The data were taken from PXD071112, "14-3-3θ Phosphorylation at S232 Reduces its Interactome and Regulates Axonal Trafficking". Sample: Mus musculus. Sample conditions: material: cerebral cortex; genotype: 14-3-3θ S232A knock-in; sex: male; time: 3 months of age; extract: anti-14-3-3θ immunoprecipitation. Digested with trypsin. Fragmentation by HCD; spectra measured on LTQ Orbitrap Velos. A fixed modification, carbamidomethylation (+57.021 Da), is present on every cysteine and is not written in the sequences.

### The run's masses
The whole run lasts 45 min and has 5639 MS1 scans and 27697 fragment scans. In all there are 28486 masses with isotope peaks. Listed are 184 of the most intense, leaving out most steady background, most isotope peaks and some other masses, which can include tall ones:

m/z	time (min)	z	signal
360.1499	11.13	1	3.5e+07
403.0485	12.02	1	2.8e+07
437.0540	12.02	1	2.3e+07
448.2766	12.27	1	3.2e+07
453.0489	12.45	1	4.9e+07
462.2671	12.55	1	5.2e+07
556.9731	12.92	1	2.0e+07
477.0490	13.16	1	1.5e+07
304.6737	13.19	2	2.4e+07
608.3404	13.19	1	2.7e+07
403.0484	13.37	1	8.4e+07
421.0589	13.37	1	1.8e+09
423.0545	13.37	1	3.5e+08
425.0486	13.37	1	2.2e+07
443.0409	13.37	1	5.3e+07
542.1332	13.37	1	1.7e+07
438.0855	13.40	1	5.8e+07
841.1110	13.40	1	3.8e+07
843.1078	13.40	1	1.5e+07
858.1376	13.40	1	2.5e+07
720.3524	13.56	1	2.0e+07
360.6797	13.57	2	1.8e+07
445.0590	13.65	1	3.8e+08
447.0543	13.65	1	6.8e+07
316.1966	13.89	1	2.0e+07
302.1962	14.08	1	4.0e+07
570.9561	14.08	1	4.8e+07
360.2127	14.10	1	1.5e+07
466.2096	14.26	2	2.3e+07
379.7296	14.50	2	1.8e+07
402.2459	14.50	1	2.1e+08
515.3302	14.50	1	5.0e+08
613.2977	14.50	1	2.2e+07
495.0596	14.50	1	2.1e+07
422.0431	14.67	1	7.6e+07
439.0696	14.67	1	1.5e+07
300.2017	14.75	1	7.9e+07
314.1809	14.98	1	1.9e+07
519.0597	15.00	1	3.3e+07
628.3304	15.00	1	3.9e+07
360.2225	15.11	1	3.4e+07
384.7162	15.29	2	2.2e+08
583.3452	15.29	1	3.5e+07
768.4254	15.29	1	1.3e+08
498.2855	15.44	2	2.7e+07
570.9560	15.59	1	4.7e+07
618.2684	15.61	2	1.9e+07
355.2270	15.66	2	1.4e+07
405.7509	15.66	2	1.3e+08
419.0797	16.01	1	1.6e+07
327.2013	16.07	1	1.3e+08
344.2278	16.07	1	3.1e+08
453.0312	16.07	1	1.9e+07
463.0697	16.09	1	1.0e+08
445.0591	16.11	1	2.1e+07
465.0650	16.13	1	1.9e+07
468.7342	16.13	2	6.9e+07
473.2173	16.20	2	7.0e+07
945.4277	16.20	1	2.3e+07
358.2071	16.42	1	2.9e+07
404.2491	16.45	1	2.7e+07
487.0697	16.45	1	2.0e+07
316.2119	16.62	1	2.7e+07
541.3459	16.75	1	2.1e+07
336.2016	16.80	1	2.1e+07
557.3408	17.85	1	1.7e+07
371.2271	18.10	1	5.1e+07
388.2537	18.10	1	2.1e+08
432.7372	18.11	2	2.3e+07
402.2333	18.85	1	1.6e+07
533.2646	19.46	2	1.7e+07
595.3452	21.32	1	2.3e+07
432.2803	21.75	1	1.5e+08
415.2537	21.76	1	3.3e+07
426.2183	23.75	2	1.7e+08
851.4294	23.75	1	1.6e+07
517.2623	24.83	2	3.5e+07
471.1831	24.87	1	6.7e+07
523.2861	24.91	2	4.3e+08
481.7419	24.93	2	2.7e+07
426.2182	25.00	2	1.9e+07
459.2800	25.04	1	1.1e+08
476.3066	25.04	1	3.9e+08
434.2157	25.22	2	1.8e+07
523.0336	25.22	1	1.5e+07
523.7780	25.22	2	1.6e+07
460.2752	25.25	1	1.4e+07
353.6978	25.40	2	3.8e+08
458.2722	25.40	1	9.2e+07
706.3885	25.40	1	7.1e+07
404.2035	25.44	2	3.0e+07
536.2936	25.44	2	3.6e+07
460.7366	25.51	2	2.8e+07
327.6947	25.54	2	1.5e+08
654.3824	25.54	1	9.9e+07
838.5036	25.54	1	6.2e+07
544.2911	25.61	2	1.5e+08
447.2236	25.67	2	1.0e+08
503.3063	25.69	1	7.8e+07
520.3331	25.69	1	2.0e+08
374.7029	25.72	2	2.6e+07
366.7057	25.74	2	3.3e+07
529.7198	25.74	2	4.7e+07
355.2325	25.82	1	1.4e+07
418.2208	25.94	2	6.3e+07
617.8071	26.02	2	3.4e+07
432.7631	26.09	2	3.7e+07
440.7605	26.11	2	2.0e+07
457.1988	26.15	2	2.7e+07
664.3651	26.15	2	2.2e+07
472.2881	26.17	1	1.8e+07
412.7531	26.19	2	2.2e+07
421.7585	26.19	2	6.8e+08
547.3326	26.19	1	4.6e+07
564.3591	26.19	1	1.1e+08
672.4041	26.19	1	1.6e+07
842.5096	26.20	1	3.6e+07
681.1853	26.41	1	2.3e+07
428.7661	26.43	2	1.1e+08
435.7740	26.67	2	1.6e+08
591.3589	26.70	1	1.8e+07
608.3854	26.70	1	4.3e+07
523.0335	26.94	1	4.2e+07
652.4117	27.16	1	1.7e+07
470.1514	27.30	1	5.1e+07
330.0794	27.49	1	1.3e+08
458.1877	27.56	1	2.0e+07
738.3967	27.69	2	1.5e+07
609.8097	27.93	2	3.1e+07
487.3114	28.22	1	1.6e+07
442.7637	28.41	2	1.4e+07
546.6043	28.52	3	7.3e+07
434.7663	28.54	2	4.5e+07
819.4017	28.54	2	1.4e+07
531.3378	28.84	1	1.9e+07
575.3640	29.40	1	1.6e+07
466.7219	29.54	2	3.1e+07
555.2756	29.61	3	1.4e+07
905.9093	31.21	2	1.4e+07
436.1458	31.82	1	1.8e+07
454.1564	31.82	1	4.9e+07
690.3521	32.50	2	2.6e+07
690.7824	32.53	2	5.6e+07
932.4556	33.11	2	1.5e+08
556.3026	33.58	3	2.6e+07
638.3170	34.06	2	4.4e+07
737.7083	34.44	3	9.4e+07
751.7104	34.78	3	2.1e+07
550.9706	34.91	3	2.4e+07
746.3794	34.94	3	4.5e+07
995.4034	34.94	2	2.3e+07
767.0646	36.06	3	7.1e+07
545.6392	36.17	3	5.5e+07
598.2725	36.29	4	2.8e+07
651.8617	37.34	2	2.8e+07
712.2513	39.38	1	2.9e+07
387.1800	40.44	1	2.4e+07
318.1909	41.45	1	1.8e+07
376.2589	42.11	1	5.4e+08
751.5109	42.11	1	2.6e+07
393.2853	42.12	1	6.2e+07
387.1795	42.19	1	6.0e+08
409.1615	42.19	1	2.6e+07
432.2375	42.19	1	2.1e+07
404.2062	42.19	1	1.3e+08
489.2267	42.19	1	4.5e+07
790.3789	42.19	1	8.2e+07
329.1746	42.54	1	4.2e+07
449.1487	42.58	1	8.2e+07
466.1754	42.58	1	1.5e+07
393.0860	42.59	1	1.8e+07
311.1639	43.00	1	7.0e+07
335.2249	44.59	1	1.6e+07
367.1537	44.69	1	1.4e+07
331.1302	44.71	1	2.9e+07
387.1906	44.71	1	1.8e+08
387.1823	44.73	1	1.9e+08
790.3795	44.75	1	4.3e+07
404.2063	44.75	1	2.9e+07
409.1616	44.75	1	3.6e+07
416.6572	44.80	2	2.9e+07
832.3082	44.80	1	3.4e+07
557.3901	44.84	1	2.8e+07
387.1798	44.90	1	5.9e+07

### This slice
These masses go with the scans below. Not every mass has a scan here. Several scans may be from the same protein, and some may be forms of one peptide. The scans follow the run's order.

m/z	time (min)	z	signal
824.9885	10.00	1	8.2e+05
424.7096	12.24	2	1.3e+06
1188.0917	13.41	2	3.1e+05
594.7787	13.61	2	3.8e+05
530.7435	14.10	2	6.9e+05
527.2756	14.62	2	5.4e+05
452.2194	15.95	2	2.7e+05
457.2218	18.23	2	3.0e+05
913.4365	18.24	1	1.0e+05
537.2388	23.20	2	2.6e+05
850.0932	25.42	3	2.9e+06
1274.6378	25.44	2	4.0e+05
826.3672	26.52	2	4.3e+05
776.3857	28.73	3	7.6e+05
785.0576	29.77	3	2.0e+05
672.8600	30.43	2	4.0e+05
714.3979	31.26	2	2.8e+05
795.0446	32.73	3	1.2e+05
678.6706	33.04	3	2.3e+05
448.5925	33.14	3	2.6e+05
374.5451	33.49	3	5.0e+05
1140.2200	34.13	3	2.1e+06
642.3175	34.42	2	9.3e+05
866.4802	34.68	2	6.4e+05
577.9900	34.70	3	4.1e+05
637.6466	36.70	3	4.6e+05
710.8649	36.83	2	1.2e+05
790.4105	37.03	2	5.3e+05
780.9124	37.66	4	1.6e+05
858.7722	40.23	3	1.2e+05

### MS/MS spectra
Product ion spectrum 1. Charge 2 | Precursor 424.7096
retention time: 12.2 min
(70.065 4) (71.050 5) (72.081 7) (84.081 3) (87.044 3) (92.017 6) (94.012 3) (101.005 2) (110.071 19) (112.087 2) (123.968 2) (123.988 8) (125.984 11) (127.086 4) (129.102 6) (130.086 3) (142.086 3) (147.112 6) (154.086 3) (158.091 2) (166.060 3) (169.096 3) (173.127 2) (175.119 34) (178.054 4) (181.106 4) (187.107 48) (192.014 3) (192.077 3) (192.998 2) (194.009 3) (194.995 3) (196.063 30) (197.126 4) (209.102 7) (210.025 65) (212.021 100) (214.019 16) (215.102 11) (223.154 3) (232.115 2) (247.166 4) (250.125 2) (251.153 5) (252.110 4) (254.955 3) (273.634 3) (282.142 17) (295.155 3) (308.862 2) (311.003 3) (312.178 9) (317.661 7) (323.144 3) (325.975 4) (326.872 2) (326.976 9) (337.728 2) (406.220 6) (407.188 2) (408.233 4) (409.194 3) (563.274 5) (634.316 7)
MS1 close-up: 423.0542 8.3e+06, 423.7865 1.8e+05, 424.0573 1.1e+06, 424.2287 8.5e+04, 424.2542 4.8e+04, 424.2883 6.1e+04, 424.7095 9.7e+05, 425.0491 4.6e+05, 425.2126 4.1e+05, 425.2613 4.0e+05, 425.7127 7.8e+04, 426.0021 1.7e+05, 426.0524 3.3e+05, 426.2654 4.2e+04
Suggested sequence: DVAHNHR - 0.80; else another sequence or form - 0.20
Peak labels:
72.081 imm(V)
110.071 imm(H)
112.087 imm(R-NH3)
158.091 y1-NH3+
175.119 y1+
187.107 a2+
215.102 b2+
282.142 y4++
312.178 y2+
317.661 y5++
323.144 int AHN
409.194 y3-NH3+
563.274 y4+
634.316 y5+

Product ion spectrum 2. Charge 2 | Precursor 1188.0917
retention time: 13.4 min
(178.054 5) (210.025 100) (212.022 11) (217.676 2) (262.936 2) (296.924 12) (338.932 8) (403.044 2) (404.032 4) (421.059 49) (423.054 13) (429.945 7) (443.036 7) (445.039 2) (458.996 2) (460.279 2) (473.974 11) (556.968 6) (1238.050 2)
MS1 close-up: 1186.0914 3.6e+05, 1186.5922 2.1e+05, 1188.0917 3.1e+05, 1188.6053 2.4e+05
Suggested sequence: no reliable match

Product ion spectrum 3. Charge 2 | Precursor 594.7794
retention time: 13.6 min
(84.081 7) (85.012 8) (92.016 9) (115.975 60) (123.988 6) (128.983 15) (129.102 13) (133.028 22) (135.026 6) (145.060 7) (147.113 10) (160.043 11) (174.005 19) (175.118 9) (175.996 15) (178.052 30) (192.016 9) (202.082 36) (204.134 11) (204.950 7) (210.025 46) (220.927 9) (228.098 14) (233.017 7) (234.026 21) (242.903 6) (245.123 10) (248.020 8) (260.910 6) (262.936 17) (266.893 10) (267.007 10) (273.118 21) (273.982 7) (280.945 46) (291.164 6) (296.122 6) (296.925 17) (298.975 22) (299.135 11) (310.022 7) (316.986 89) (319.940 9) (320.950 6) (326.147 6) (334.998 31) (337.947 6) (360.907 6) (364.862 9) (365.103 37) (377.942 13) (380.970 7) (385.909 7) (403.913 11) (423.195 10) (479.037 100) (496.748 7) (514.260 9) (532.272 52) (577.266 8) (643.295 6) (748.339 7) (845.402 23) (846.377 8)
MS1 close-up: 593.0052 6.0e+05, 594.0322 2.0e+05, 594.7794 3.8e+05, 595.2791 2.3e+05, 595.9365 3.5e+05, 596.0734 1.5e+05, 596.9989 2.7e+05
Suggested sequence: SGGAAPSEPGSSGK - 0.99
Peak labels:
84.081 imm(K-NH3)
129.102 y1-H2O+
145.060 b2+
147.113 y1+
202.082 b3+
204.134 y2+
245.123 a4+
273.118 b4+
291.164 y3+
326.147 b5-H2O+
423.195 b6-H2O+
514.260 y6-H2O+
532.272 y6+
643.295 y7-H2O+
748.339 y8+
845.402 y9+

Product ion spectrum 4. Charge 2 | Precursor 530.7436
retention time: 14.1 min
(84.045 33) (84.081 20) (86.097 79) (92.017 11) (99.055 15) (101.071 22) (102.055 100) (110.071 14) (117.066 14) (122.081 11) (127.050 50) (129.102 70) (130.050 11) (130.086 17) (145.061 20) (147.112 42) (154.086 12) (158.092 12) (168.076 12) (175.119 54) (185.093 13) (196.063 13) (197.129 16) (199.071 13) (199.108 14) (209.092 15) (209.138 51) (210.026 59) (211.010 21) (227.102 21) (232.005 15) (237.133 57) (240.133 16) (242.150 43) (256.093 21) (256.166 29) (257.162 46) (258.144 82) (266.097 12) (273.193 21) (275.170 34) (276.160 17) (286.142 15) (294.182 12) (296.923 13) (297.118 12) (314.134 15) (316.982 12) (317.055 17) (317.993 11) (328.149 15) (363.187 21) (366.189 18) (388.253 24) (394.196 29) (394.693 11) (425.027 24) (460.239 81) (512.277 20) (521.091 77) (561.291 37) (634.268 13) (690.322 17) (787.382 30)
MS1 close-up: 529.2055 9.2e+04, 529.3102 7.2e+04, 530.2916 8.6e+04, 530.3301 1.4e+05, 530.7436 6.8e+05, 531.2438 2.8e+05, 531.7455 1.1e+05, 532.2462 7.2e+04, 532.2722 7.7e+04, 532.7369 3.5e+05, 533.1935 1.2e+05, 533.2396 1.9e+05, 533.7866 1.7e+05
Suggested sequence: GSEPETPSEK - 0.99
Peak labels:
84.045 imm(E-H2O)
84.081 imm(K-NH3)
102.055 imm(E)
117.066 a2+
127.050 b2-H2O+
129.102 y1-H2O+
130.086 y1-NH3+
145.061 b2+
147.112 y1+
256.093 b3-H2O+
258.144 y2-H2O+
276.160 y2+
314.134 int SEP
328.149 int PET
363.187 y3+
394.196 y7++
460.239 y4+
561.291 y5+
690.322 y6+
787.382 y7+

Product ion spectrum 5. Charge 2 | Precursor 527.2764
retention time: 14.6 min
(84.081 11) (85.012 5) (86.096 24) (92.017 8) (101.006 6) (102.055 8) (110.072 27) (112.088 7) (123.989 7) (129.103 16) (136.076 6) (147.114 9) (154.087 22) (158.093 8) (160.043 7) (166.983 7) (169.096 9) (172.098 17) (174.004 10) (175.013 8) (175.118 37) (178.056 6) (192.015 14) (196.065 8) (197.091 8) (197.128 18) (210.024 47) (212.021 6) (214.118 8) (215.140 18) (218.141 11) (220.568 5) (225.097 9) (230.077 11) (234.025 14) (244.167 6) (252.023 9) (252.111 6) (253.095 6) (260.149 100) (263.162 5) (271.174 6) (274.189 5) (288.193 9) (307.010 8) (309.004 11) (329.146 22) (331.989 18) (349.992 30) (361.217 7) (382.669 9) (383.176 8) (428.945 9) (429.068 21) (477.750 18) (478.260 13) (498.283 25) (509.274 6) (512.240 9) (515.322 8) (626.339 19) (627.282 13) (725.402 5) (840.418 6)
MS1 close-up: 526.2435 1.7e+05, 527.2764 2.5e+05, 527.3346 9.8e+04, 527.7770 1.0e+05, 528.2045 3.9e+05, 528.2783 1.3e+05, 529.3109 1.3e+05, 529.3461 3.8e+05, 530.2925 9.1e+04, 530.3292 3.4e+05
Suggested sequence: VNDVQHSVR - 0.99
Peak labels:
110.072 imm(H)
112.088 imm(R-NH3)
158.093 y1-NH3+
175.118 y1+
197.091 b2-NH3+
214.118 b2+
274.189 y2+
329.146 b3+
361.217 y3+
477.750 y8++
498.283 y4+
626.339 y5+
725.402 y6+
840.418 y7+

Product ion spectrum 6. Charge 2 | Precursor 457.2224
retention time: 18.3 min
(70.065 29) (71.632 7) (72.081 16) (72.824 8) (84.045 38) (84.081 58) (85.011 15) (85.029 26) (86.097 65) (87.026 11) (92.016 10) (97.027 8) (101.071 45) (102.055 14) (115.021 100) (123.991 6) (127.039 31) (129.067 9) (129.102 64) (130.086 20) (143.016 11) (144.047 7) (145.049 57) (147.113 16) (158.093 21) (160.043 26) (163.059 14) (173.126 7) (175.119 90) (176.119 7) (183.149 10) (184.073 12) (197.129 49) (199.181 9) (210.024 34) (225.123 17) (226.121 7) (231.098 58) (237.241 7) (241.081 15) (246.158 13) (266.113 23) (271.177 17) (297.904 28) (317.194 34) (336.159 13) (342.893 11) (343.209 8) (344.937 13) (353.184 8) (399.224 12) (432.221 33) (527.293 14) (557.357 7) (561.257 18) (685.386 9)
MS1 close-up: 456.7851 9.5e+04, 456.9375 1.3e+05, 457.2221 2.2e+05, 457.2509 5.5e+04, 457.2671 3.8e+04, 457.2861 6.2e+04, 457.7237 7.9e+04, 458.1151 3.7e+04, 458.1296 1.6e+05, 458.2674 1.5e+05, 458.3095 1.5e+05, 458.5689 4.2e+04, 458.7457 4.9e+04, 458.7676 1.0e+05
Suggested sequence: (pyro)-QLQEDAAR - 0.99
Peak labels:
84.045 a1+
86.097 imm(L/I)
101.071 imm(Q)
102.055 imm(E)
158.093 y1-NH3+
175.119 y1+
197.129 a2+
225.123 b2+
246.158 y2+
317.194 y3+
336.159 b3-NH3+
353.184 b3+
432.221 y4+
561.257 y5+

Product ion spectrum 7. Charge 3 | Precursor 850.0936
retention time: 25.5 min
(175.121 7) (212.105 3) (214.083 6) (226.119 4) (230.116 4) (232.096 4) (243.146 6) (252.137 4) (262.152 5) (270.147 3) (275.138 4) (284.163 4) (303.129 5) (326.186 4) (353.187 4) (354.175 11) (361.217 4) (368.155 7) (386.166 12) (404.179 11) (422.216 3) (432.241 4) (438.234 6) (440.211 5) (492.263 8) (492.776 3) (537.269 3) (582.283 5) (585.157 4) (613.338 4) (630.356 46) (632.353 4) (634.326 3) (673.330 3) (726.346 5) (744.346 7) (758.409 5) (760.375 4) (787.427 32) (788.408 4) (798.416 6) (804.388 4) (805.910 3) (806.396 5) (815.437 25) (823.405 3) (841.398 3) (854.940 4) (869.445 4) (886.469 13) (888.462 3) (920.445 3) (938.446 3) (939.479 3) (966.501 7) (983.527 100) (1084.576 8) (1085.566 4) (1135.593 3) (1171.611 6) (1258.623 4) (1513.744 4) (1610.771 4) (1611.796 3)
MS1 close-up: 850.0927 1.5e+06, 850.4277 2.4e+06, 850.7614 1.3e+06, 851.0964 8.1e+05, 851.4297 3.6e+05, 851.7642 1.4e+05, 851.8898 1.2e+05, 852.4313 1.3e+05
Suggested sequence: SSGATPVSGPPPPSASSTPAGQPTAVSR - 0.99
Peak labels:
175.121 y1+
214.083 b3-H2O+
226.119 int QP
232.096 b3+
262.152 y2+
303.129 b4+
354.175 int PAGQ
361.217 y3+
386.166 b5-H2O+
404.179 b5+
438.234 int PVSGP
440.211 int PPSAS
492.263 y10++
537.269 int PPPSAS
582.283 b7-H2O+
613.338 y6-NH3+
630.356 y6+
726.346 b9-H2O+
744.346 b9+
758.409 y7+
798.416 y8-NH3+
805.910 y17++
815.437 y8+
823.405 b10-H2O+
841.398 b10+
869.445 y9-NH3+
886.469 y9+
920.445 b11-H2O+
938.446 b11+
966.501 y10-NH3+
983.527 y10+
1084.576 y11+
1171.611 y12+
1258.623 y13+
1513.744 y16+

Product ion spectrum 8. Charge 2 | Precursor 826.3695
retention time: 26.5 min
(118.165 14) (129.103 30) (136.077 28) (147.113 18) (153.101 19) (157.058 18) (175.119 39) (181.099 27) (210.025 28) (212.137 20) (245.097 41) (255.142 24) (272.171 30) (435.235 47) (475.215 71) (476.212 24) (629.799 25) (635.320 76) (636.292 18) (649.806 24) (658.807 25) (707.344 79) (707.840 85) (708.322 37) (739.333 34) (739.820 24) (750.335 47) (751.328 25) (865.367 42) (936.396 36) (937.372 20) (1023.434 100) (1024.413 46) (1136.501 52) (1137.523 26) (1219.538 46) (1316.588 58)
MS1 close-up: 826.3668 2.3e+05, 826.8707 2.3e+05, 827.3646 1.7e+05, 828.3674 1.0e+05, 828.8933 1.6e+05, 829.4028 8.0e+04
Suggested sequence: SSPPM(ox)LSADDAEYPR - 0.99
Peak labels:
136.077 imm(Y)
157.058 b2-H2O+
175.119 y1+
245.097 int PM(ox)
255.142 y2-NH3+
272.171 y2+
435.235 y3+
635.320 y5+
739.333 y13++
750.335 y6+
865.367 y7+
936.396 y8+
1023.434 y9+

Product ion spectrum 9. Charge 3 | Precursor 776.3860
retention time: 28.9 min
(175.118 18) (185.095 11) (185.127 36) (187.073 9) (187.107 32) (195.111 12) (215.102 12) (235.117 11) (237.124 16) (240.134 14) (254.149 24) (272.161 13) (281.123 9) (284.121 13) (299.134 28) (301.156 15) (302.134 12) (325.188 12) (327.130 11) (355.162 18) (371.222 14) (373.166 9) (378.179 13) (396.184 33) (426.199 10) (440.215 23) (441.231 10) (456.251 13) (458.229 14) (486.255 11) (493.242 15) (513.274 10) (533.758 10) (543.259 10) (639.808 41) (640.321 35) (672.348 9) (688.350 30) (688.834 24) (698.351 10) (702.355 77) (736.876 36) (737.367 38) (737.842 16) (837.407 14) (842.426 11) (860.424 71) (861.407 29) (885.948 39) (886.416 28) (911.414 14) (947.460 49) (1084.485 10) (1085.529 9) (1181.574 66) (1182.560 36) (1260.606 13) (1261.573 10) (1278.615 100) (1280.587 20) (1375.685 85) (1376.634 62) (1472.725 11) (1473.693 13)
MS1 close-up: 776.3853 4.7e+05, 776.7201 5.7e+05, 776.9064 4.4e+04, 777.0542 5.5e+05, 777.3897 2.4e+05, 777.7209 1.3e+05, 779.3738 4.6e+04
Suggested sequence: LADVSAPSGGPPPPHSPYSGPPSR - 0.99
Peak labels:
175.118 y1+
185.127 b2+
187.073 int AD
187.107 int VS
195.111 int PP
215.102 int DV
235.117 int PH
272.161 a3+
299.134 int PSGG
302.134 int DVS
396.184 int PSGGP
456.251 y4+
486.255 b5+
493.242 int PSGGPP
513.274 y5+
533.758 y10-H2O++
639.808 y12++
688.350 y13++
736.876 y14++
837.407 y17++
842.426 y8-H2O+
860.424 y8+
885.948 y18++
947.460 y9+
1181.574 y11+
1260.606 y12-H2O+
1261.573 y12-NH3+
1278.615 y12+
1375.685 y13+
1472.725 y14+

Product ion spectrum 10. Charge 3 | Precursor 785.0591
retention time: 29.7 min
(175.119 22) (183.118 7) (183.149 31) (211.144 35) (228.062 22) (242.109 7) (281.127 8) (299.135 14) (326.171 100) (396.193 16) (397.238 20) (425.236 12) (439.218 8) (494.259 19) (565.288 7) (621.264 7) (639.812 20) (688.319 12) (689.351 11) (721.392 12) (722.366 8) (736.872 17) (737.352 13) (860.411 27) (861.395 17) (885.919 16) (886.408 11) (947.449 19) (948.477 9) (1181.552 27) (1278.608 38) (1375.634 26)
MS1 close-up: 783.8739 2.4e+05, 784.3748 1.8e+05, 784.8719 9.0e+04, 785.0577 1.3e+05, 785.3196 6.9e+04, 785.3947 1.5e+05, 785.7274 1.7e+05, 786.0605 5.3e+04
Suggested sequence: (+26)-LADVSAPSGGPPPPHSPYSGPPSR - 0.40; else another sequence or form - 0.60
Peak labels:
175.119 y1+
183.149 a2+
211.144 b2+
299.135 int PSGG
326.171 b3+
397.238 a4+
425.236 b4+
439.218 y4-NH3+
494.259 b5-H2O+
565.288 b6-H2O+
639.812 y12++
736.872 y14++
860.411 y8+
885.919 y18++
947.449 y9+
1181.552 y11+
1278.608 y12+

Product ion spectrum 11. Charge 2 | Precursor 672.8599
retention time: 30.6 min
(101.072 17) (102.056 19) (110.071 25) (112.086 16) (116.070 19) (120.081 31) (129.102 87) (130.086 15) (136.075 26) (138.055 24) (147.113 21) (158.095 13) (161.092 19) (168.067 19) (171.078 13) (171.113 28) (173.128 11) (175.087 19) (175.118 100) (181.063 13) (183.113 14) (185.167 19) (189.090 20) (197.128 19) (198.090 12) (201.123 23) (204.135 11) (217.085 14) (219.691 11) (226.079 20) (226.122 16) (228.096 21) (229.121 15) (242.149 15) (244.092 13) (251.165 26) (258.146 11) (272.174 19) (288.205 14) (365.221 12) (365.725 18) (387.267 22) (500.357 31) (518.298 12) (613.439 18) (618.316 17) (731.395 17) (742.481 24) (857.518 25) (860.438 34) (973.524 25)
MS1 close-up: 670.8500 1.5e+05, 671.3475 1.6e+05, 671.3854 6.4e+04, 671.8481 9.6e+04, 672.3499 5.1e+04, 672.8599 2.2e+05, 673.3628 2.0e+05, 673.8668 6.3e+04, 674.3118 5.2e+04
Suggested sequence: TSGNQDEILVIR - 0.99
Peak labels:
101.072 imm(Q)
102.056 imm(E)
112.086 imm(R-NH3)
158.095 y1-NH3+
161.092 a2+
171.078 b2-H2O+
175.118 y1+
189.090 b2+
228.096 b3-H2O+
288.205 y2+
387.267 y3+
500.357 y4+
613.439 y5+
742.481 y6+
857.518 y7+

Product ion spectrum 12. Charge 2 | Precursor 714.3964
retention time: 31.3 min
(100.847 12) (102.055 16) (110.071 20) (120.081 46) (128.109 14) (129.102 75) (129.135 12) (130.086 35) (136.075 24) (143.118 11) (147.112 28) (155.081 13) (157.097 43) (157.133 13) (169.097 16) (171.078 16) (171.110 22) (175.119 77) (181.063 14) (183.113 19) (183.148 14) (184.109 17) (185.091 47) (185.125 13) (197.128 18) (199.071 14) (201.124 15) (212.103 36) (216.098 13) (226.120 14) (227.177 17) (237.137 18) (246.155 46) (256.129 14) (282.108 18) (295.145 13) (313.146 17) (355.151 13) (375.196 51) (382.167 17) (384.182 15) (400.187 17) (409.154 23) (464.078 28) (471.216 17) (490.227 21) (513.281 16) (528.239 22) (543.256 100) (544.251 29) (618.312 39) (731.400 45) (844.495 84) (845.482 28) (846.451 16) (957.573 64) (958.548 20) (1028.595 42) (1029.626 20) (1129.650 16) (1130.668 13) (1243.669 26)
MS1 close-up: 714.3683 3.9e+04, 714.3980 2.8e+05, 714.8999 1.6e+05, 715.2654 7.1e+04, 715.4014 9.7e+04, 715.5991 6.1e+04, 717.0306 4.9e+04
Suggested sequence: SPNTAILIKDEAR - 0.99
Peak labels:
102.055 imm(E)
157.097 a2+
175.119 y1+
185.091 b2+
246.155 y2+
282.108 b3-NH3+
375.196 y3+
382.167 b4-H2O+
400.187 b4+
471.216 b5+
490.227 y4+
618.312 y5+
731.400 y6+
844.495 y7+
957.573 y8+
1028.595 y9+
1129.650 y10+

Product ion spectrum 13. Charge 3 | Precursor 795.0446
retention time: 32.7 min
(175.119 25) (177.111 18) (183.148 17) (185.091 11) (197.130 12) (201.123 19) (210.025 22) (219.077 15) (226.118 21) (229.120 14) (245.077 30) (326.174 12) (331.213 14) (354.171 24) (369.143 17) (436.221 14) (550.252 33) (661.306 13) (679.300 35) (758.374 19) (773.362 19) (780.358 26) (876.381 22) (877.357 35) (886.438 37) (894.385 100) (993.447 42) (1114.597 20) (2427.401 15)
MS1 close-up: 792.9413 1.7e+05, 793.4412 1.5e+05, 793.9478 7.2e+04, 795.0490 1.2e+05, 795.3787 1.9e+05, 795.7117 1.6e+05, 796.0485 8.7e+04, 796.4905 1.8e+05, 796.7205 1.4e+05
Suggested sequence: LPQQGSFQIDEFVNTENSSSR - 0.90
Peak labels:
175.119 y1+
183.148 a2+
201.123 int ID-CO
226.118 int PQ
229.120 int ID
245.077 int DE
436.221 y4+
550.252 y5+
679.300 y6+
758.374 b7+
780.358 y7+
876.381 y8-H2O+
877.357 y8-NH3+
886.438 b8+
894.385 y8+
993.447 y9+

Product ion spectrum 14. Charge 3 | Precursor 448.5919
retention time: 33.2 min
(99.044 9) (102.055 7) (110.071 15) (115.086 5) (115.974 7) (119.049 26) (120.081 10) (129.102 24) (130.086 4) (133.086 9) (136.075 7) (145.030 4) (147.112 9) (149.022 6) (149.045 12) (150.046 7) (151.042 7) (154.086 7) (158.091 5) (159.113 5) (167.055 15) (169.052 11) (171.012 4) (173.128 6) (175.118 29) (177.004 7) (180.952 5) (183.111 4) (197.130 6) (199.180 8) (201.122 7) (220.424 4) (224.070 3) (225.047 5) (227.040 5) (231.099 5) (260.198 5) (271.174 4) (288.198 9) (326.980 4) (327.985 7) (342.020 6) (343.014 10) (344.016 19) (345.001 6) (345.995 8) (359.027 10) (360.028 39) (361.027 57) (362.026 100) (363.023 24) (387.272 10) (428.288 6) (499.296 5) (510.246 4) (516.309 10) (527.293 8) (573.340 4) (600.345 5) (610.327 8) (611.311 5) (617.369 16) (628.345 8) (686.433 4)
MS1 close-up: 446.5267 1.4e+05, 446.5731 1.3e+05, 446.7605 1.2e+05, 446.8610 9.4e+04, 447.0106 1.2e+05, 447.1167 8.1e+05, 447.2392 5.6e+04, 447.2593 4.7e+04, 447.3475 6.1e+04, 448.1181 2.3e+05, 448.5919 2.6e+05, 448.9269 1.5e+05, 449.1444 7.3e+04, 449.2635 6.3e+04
Suggested sequence: QRLETVTEVIR - 0.99
Peak labels:
102.055 imm(E)
158.091 y1-NH3+
175.118 y1+
271.174 y2-NH3+
288.198 y2+
387.272 y3+
499.296 y4-NH3+
516.309 y4+
527.293 b4+
600.345 y5-NH3+
610.327 b5-H2O+
611.311 b5-NH3+
617.369 y5+
628.345 b5+

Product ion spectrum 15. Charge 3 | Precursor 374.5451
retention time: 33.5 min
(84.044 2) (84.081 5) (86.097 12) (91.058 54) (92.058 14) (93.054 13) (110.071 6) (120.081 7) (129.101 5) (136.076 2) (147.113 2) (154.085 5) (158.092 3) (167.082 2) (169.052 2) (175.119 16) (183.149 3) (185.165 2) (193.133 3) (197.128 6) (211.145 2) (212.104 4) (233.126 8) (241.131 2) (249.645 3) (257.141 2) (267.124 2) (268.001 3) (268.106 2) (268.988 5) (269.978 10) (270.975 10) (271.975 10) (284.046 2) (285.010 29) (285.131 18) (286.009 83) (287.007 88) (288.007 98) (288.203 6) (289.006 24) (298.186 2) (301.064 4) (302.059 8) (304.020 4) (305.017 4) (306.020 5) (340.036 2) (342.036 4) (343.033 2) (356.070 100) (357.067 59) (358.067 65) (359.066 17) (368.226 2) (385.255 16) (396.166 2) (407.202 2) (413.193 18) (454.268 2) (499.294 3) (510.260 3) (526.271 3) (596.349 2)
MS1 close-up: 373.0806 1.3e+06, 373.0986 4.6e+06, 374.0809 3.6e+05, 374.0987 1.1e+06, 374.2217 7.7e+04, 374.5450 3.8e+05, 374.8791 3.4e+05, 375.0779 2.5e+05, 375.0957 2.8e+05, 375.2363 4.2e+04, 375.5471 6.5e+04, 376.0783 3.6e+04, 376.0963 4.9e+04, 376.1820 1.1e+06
Suggested sequence: FHQIPNPLR - 0.90
Peak labels:
84.044 imm(Q-NH3)
86.097 imm(L/I)
110.071 imm(H)
120.081 imm(F)
158.092 y1-NH3+
175.119 y1+
193.133 y3++
257.141 a2+
267.124 b2-H2O+
285.131 b2+
288.203 y2+
368.226 y3-NH3+
385.255 y3+
396.166 b3-NH3+
413.193 b3+
499.294 y4+
526.271 b4+
596.349 y5+

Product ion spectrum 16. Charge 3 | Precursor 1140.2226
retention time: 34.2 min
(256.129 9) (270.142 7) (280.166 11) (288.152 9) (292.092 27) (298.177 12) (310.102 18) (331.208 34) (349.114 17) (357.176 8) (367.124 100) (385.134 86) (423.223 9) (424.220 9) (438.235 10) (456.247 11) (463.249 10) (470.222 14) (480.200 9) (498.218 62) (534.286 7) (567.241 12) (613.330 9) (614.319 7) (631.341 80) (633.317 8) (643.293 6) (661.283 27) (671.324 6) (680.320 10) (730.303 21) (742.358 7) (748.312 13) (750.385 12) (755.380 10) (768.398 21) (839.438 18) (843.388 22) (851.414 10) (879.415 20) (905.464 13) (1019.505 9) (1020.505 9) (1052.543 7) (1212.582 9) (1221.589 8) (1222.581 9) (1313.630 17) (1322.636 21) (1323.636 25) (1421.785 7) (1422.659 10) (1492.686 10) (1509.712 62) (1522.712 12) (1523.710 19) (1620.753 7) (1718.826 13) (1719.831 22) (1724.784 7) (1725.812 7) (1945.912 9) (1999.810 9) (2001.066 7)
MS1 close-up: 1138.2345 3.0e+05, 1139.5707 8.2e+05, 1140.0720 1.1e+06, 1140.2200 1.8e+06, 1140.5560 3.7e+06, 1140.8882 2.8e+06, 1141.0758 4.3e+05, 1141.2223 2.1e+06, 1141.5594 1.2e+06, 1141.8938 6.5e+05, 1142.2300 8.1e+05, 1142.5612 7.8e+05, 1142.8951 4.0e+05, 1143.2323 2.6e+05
Suggested sequence: no confident match

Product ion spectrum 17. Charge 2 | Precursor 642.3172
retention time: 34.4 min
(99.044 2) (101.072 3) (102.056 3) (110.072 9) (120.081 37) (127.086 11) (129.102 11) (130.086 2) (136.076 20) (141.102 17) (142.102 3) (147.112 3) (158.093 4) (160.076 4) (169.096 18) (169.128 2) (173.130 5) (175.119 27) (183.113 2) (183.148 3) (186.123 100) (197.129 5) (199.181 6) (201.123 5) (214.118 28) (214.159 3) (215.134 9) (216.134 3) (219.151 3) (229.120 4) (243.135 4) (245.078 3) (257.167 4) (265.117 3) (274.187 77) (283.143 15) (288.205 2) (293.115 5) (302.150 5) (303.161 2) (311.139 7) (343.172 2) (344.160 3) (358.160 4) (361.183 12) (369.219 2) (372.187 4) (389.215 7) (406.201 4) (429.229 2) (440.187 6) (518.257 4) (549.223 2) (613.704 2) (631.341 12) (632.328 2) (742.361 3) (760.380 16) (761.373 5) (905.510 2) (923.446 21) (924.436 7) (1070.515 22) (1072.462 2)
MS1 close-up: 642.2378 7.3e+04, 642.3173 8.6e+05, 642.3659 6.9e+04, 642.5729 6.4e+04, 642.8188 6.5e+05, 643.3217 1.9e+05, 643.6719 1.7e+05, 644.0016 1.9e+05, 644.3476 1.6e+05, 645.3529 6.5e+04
Suggested sequence: NVFYELEDVR - 0.99
Peak labels:
102.056 imm(E)
120.081 imm(F)
136.076 imm(Y)
158.093 y1-NH3+
175.119 y1+
186.123 a2+
214.118 b2+
243.135 int EL
245.078 int ED
265.117 int YE-CO
274.187 y2+
283.143 int FY-CO
293.115 int YE
311.139 int FY
343.172 b3-H2O+
344.160 b3-NH3+
358.160 int LED
361.183 b3+
372.187 y3-NH3+
389.215 y3+
518.257 y4+
631.341 y5+
760.380 y6+
923.446 y7+
1070.515 y8+

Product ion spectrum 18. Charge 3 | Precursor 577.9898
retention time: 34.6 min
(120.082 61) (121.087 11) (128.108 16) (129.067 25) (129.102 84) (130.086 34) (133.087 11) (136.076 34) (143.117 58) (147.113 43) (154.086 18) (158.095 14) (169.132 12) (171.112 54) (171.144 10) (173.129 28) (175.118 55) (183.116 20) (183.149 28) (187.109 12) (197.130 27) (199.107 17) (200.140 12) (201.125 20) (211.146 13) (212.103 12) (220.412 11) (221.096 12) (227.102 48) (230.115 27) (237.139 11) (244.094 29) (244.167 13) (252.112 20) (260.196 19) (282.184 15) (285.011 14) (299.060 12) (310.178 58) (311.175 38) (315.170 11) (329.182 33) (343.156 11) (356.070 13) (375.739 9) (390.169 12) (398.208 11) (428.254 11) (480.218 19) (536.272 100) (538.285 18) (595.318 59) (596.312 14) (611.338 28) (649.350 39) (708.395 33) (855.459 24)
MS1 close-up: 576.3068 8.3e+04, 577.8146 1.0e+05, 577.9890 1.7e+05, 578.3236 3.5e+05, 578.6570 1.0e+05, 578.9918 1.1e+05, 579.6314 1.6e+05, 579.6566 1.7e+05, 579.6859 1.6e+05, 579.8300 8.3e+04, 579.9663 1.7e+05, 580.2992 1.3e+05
Suggested sequence: VTQVLSLGADVLPEYK - 0.99
Peak labels:
129.102 y1-H2O+
130.086 y1-NH3+
136.076 imm(Y)
147.113 y1+
173.129 a2+
183.116 b2-H2O+
201.125 b2+
244.094 int GAD
310.178 y2+
311.175 b3-H2O+
329.182 b3+
390.169 int PEY
428.254 b4+
536.272 y4+
596.312 y11++
611.338 b6-NH3+
649.350 y5+

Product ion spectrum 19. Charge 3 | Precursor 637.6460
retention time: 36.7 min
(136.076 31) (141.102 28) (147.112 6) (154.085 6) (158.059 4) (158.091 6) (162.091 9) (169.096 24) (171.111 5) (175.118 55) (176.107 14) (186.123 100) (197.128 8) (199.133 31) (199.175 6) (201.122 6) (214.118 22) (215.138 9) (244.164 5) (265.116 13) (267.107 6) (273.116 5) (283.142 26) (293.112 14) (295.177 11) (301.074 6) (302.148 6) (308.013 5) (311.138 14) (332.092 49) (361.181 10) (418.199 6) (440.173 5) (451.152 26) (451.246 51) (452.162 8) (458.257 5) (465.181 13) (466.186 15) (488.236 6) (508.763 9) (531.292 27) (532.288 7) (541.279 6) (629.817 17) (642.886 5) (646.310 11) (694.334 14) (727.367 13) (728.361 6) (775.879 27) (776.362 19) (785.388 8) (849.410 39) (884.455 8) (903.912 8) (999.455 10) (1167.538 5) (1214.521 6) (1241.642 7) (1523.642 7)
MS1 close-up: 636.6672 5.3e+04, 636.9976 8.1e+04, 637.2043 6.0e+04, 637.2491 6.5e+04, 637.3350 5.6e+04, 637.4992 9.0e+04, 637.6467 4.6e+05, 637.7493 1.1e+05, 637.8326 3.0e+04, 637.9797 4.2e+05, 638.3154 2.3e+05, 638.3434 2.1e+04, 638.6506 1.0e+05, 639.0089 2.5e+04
Relative to scan 17, the neutral mass is about 627.30 Da heavier. The peaks in common include scan 17's b2+, b3+ and y1+.
Suggested sequence: NVFYELEDVRDIQDR - 0.99
Peak labels:
136.076 imm(Y)
158.091 y1-NH3+
175.118 y1+
186.123 a2+
214.118 b2+
265.116 int YE-CO
273.116 y2-NH3+
283.142 int FY-CO
293.112 int YE
311.138 int FY
361.181 b3+
418.199 y3+
451.246 y7++
508.763 y8++
531.292 y4+
629.817 y10++
646.310 y5+
694.334 y11++
775.879 y12++
785.388 y6-NH3+
849.410 y13++
884.455 y7-NH3+

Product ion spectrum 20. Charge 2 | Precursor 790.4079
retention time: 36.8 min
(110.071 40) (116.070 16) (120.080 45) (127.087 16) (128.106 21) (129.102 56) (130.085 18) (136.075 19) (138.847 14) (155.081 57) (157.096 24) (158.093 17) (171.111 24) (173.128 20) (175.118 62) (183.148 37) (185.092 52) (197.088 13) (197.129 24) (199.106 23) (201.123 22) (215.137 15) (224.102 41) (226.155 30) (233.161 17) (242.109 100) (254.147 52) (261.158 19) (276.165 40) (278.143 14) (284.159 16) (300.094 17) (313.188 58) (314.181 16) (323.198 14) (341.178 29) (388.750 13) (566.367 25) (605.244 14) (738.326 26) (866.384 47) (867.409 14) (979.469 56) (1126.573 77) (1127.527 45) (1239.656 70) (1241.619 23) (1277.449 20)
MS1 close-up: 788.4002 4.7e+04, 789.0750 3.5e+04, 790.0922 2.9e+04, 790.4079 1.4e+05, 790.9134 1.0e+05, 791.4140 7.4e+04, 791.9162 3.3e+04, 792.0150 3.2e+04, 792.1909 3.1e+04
Suggested sequence: SPGVLFLQFGEETR - 0.99
Peak labels:
120.080 imm(F)
127.087 int PG-CO
155.081 int PG
157.096 a2+
158.093 y1-NH3+
175.118 y1+
185.092 b2+
224.102 b3-H2O+
233.161 int LF-CO
242.109 b3+
254.147 int PGV
261.158 int LF
276.165 y2+
341.178 b4+
738.326 y6+
866.384 y7+
979.469 y8+
1126.573 y9+
1239.656 y10+

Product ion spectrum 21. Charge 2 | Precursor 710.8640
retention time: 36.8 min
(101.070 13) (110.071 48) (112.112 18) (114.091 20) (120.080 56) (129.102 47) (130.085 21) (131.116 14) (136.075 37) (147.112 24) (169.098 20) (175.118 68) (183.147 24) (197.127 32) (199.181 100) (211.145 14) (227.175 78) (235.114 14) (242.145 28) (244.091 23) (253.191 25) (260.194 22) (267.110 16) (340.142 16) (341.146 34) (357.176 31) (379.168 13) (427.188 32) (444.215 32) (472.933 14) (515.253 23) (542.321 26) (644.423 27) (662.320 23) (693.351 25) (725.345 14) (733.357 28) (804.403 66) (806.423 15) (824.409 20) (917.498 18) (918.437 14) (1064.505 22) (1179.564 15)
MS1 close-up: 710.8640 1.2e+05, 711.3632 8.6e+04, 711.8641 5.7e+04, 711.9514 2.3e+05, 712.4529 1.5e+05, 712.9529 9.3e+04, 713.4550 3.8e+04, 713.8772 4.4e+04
Suggested sequence: LQDFLAAFAPGDR - 0.99
Peak labels:
101.070 imm(Q)
120.080 imm(F)
175.118 y1+
242.145 b2+
340.142 b3-NH3+
357.176 b3+
427.188 y4-NH3+
444.215 y4+
515.253 y5+
662.320 y6+
733.357 y7+
804.403 y8+
917.498 y9+
1179.564 y11+

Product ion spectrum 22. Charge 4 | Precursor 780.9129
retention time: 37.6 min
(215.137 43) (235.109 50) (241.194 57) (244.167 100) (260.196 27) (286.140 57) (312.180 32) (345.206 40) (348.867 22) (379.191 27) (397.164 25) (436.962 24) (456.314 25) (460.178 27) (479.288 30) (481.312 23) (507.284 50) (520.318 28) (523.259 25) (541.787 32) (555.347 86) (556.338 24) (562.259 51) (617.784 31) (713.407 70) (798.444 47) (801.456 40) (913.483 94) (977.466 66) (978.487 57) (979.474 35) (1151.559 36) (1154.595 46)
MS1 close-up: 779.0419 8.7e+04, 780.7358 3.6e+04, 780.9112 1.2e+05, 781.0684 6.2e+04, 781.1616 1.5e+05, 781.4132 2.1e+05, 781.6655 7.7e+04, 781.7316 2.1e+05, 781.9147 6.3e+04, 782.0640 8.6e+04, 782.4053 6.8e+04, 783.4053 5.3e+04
Suggested sequence: GLDFEIPPPSPPLNLHELSGPAEGTPLTPK - 0.60; else another sequence or form - 0.40
Peak labels:
244.167 y2+
286.140 b3+
345.206 y3+
555.347 y5+
562.259 b5+
713.407 y7+
913.483 y9+
1154.595 y12+

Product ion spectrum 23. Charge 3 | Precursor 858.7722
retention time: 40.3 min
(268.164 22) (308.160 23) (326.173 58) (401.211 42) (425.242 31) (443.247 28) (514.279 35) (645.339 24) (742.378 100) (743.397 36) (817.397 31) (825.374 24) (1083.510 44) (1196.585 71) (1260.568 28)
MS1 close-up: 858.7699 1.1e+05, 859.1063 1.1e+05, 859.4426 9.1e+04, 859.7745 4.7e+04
Suggested sequence: (ac)-LSTVASTDILATVLEEM(ox)PPFPER - 0.40; else another sequence or form - 0.60
Peak labels:
326.173 b3-H2O+
401.211 y3+
425.242 b4-H2O+
443.247 b4+
514.279 b5+
645.339 y5+
742.378 y6+
817.397 b8+
1083.510 y9-CH4SO+
1196.585 y10-CH4SO+
1260.568 y10+

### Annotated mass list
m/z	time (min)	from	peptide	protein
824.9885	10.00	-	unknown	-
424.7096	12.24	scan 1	DVAHNHR (uncertain)	Srcin1, if the peptide is right
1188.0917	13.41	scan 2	unknown	-
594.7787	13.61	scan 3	SGGAAPSEPGSSGK	Syt7
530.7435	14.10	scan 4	GSEPETPSEK	Srcin1
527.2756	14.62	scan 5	VNDVQHSVR	a variant or close relative of Ahi1
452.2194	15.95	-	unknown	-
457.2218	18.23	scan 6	(pyro)-QLQEDAAR	Sptbn1
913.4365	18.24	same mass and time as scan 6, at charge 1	(pyro)-QLQEDAAR	Sptbn1
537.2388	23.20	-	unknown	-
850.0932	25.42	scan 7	SSGATPVSGPPPPSASSTPAGQPTAVSR	Srcin1
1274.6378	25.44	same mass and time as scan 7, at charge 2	SSGATPVSGPPPPSASSTPAGQPTAVSR	Srcin1
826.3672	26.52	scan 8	SSPPM(ox)LSADDAEYPR	Srcin1
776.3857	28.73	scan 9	LADVSAPSGGPPPPHSPYSGPPSR	Srcin1
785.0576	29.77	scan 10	(+26)-LADVSAPSGGPPPPHSPYSGPPSR (only a guess)	Srcin1, if the peptide is right
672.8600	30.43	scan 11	TSGNQDEILVIR	Dnm1
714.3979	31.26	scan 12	SPNTAILIKDEAR	Srcin1
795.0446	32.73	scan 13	LPQQGSFQIDEFVNTENSSSR	Ahi1
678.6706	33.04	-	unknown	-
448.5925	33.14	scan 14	QRLETVTEVIR	Ahi1
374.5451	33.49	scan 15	FHQIPNPLR	Kcnh7 (or a close relative)
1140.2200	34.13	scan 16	unknown	-
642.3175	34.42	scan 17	NVFYELEDVR	Srcin1
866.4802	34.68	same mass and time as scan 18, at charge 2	VTQVLSLGADVLPEYK	Kcnh7 (or a close relative)
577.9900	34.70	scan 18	VTQVLSLGADVLPEYK	Kcnh7 (or a close relative)
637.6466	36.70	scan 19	NVFYELEDVRDIQDR	Srcin1
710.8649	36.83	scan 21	LQDFLAAFAPGDR	Mast3
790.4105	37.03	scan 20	SPGVLFLQFGEETR	Srcin1
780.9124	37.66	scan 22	GLDFEIPPPSPPLNLHELSGPAEGTPLTPK (uncertain)	Srcin1, if the peptide is right
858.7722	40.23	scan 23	(ac)-LSTVASTDILATVLEEM(ox)PPFPER (only a guess)	Ap2a2, if the peptide is right

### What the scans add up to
- Scans 4, 7, 8, 9, 12, 17, 19 and 20: 8 peptides of SRC kinase signaling inhibitor 1 (Srcin1, Q9QWI6). These scans cover residues 46-60, 247-260, 293-320, 544-567, 657-666 and 687-714 of its 1250 residues. Scans 1, 10 and 22 may belong here too.
- Scans 5, 13 and 14: 3 peptides of Jouberin (Ahi1, Q8K3E5) or of its close relatives.
- Scans 15 and 18: 2 peptides of Voltage-gated inwardly rectifying potassium channel KCNH7 (Kcnh7, Q9ER47). These scans cover residues 374-389 and 689-697 of its 1195 residues. Each could also come from a close relative.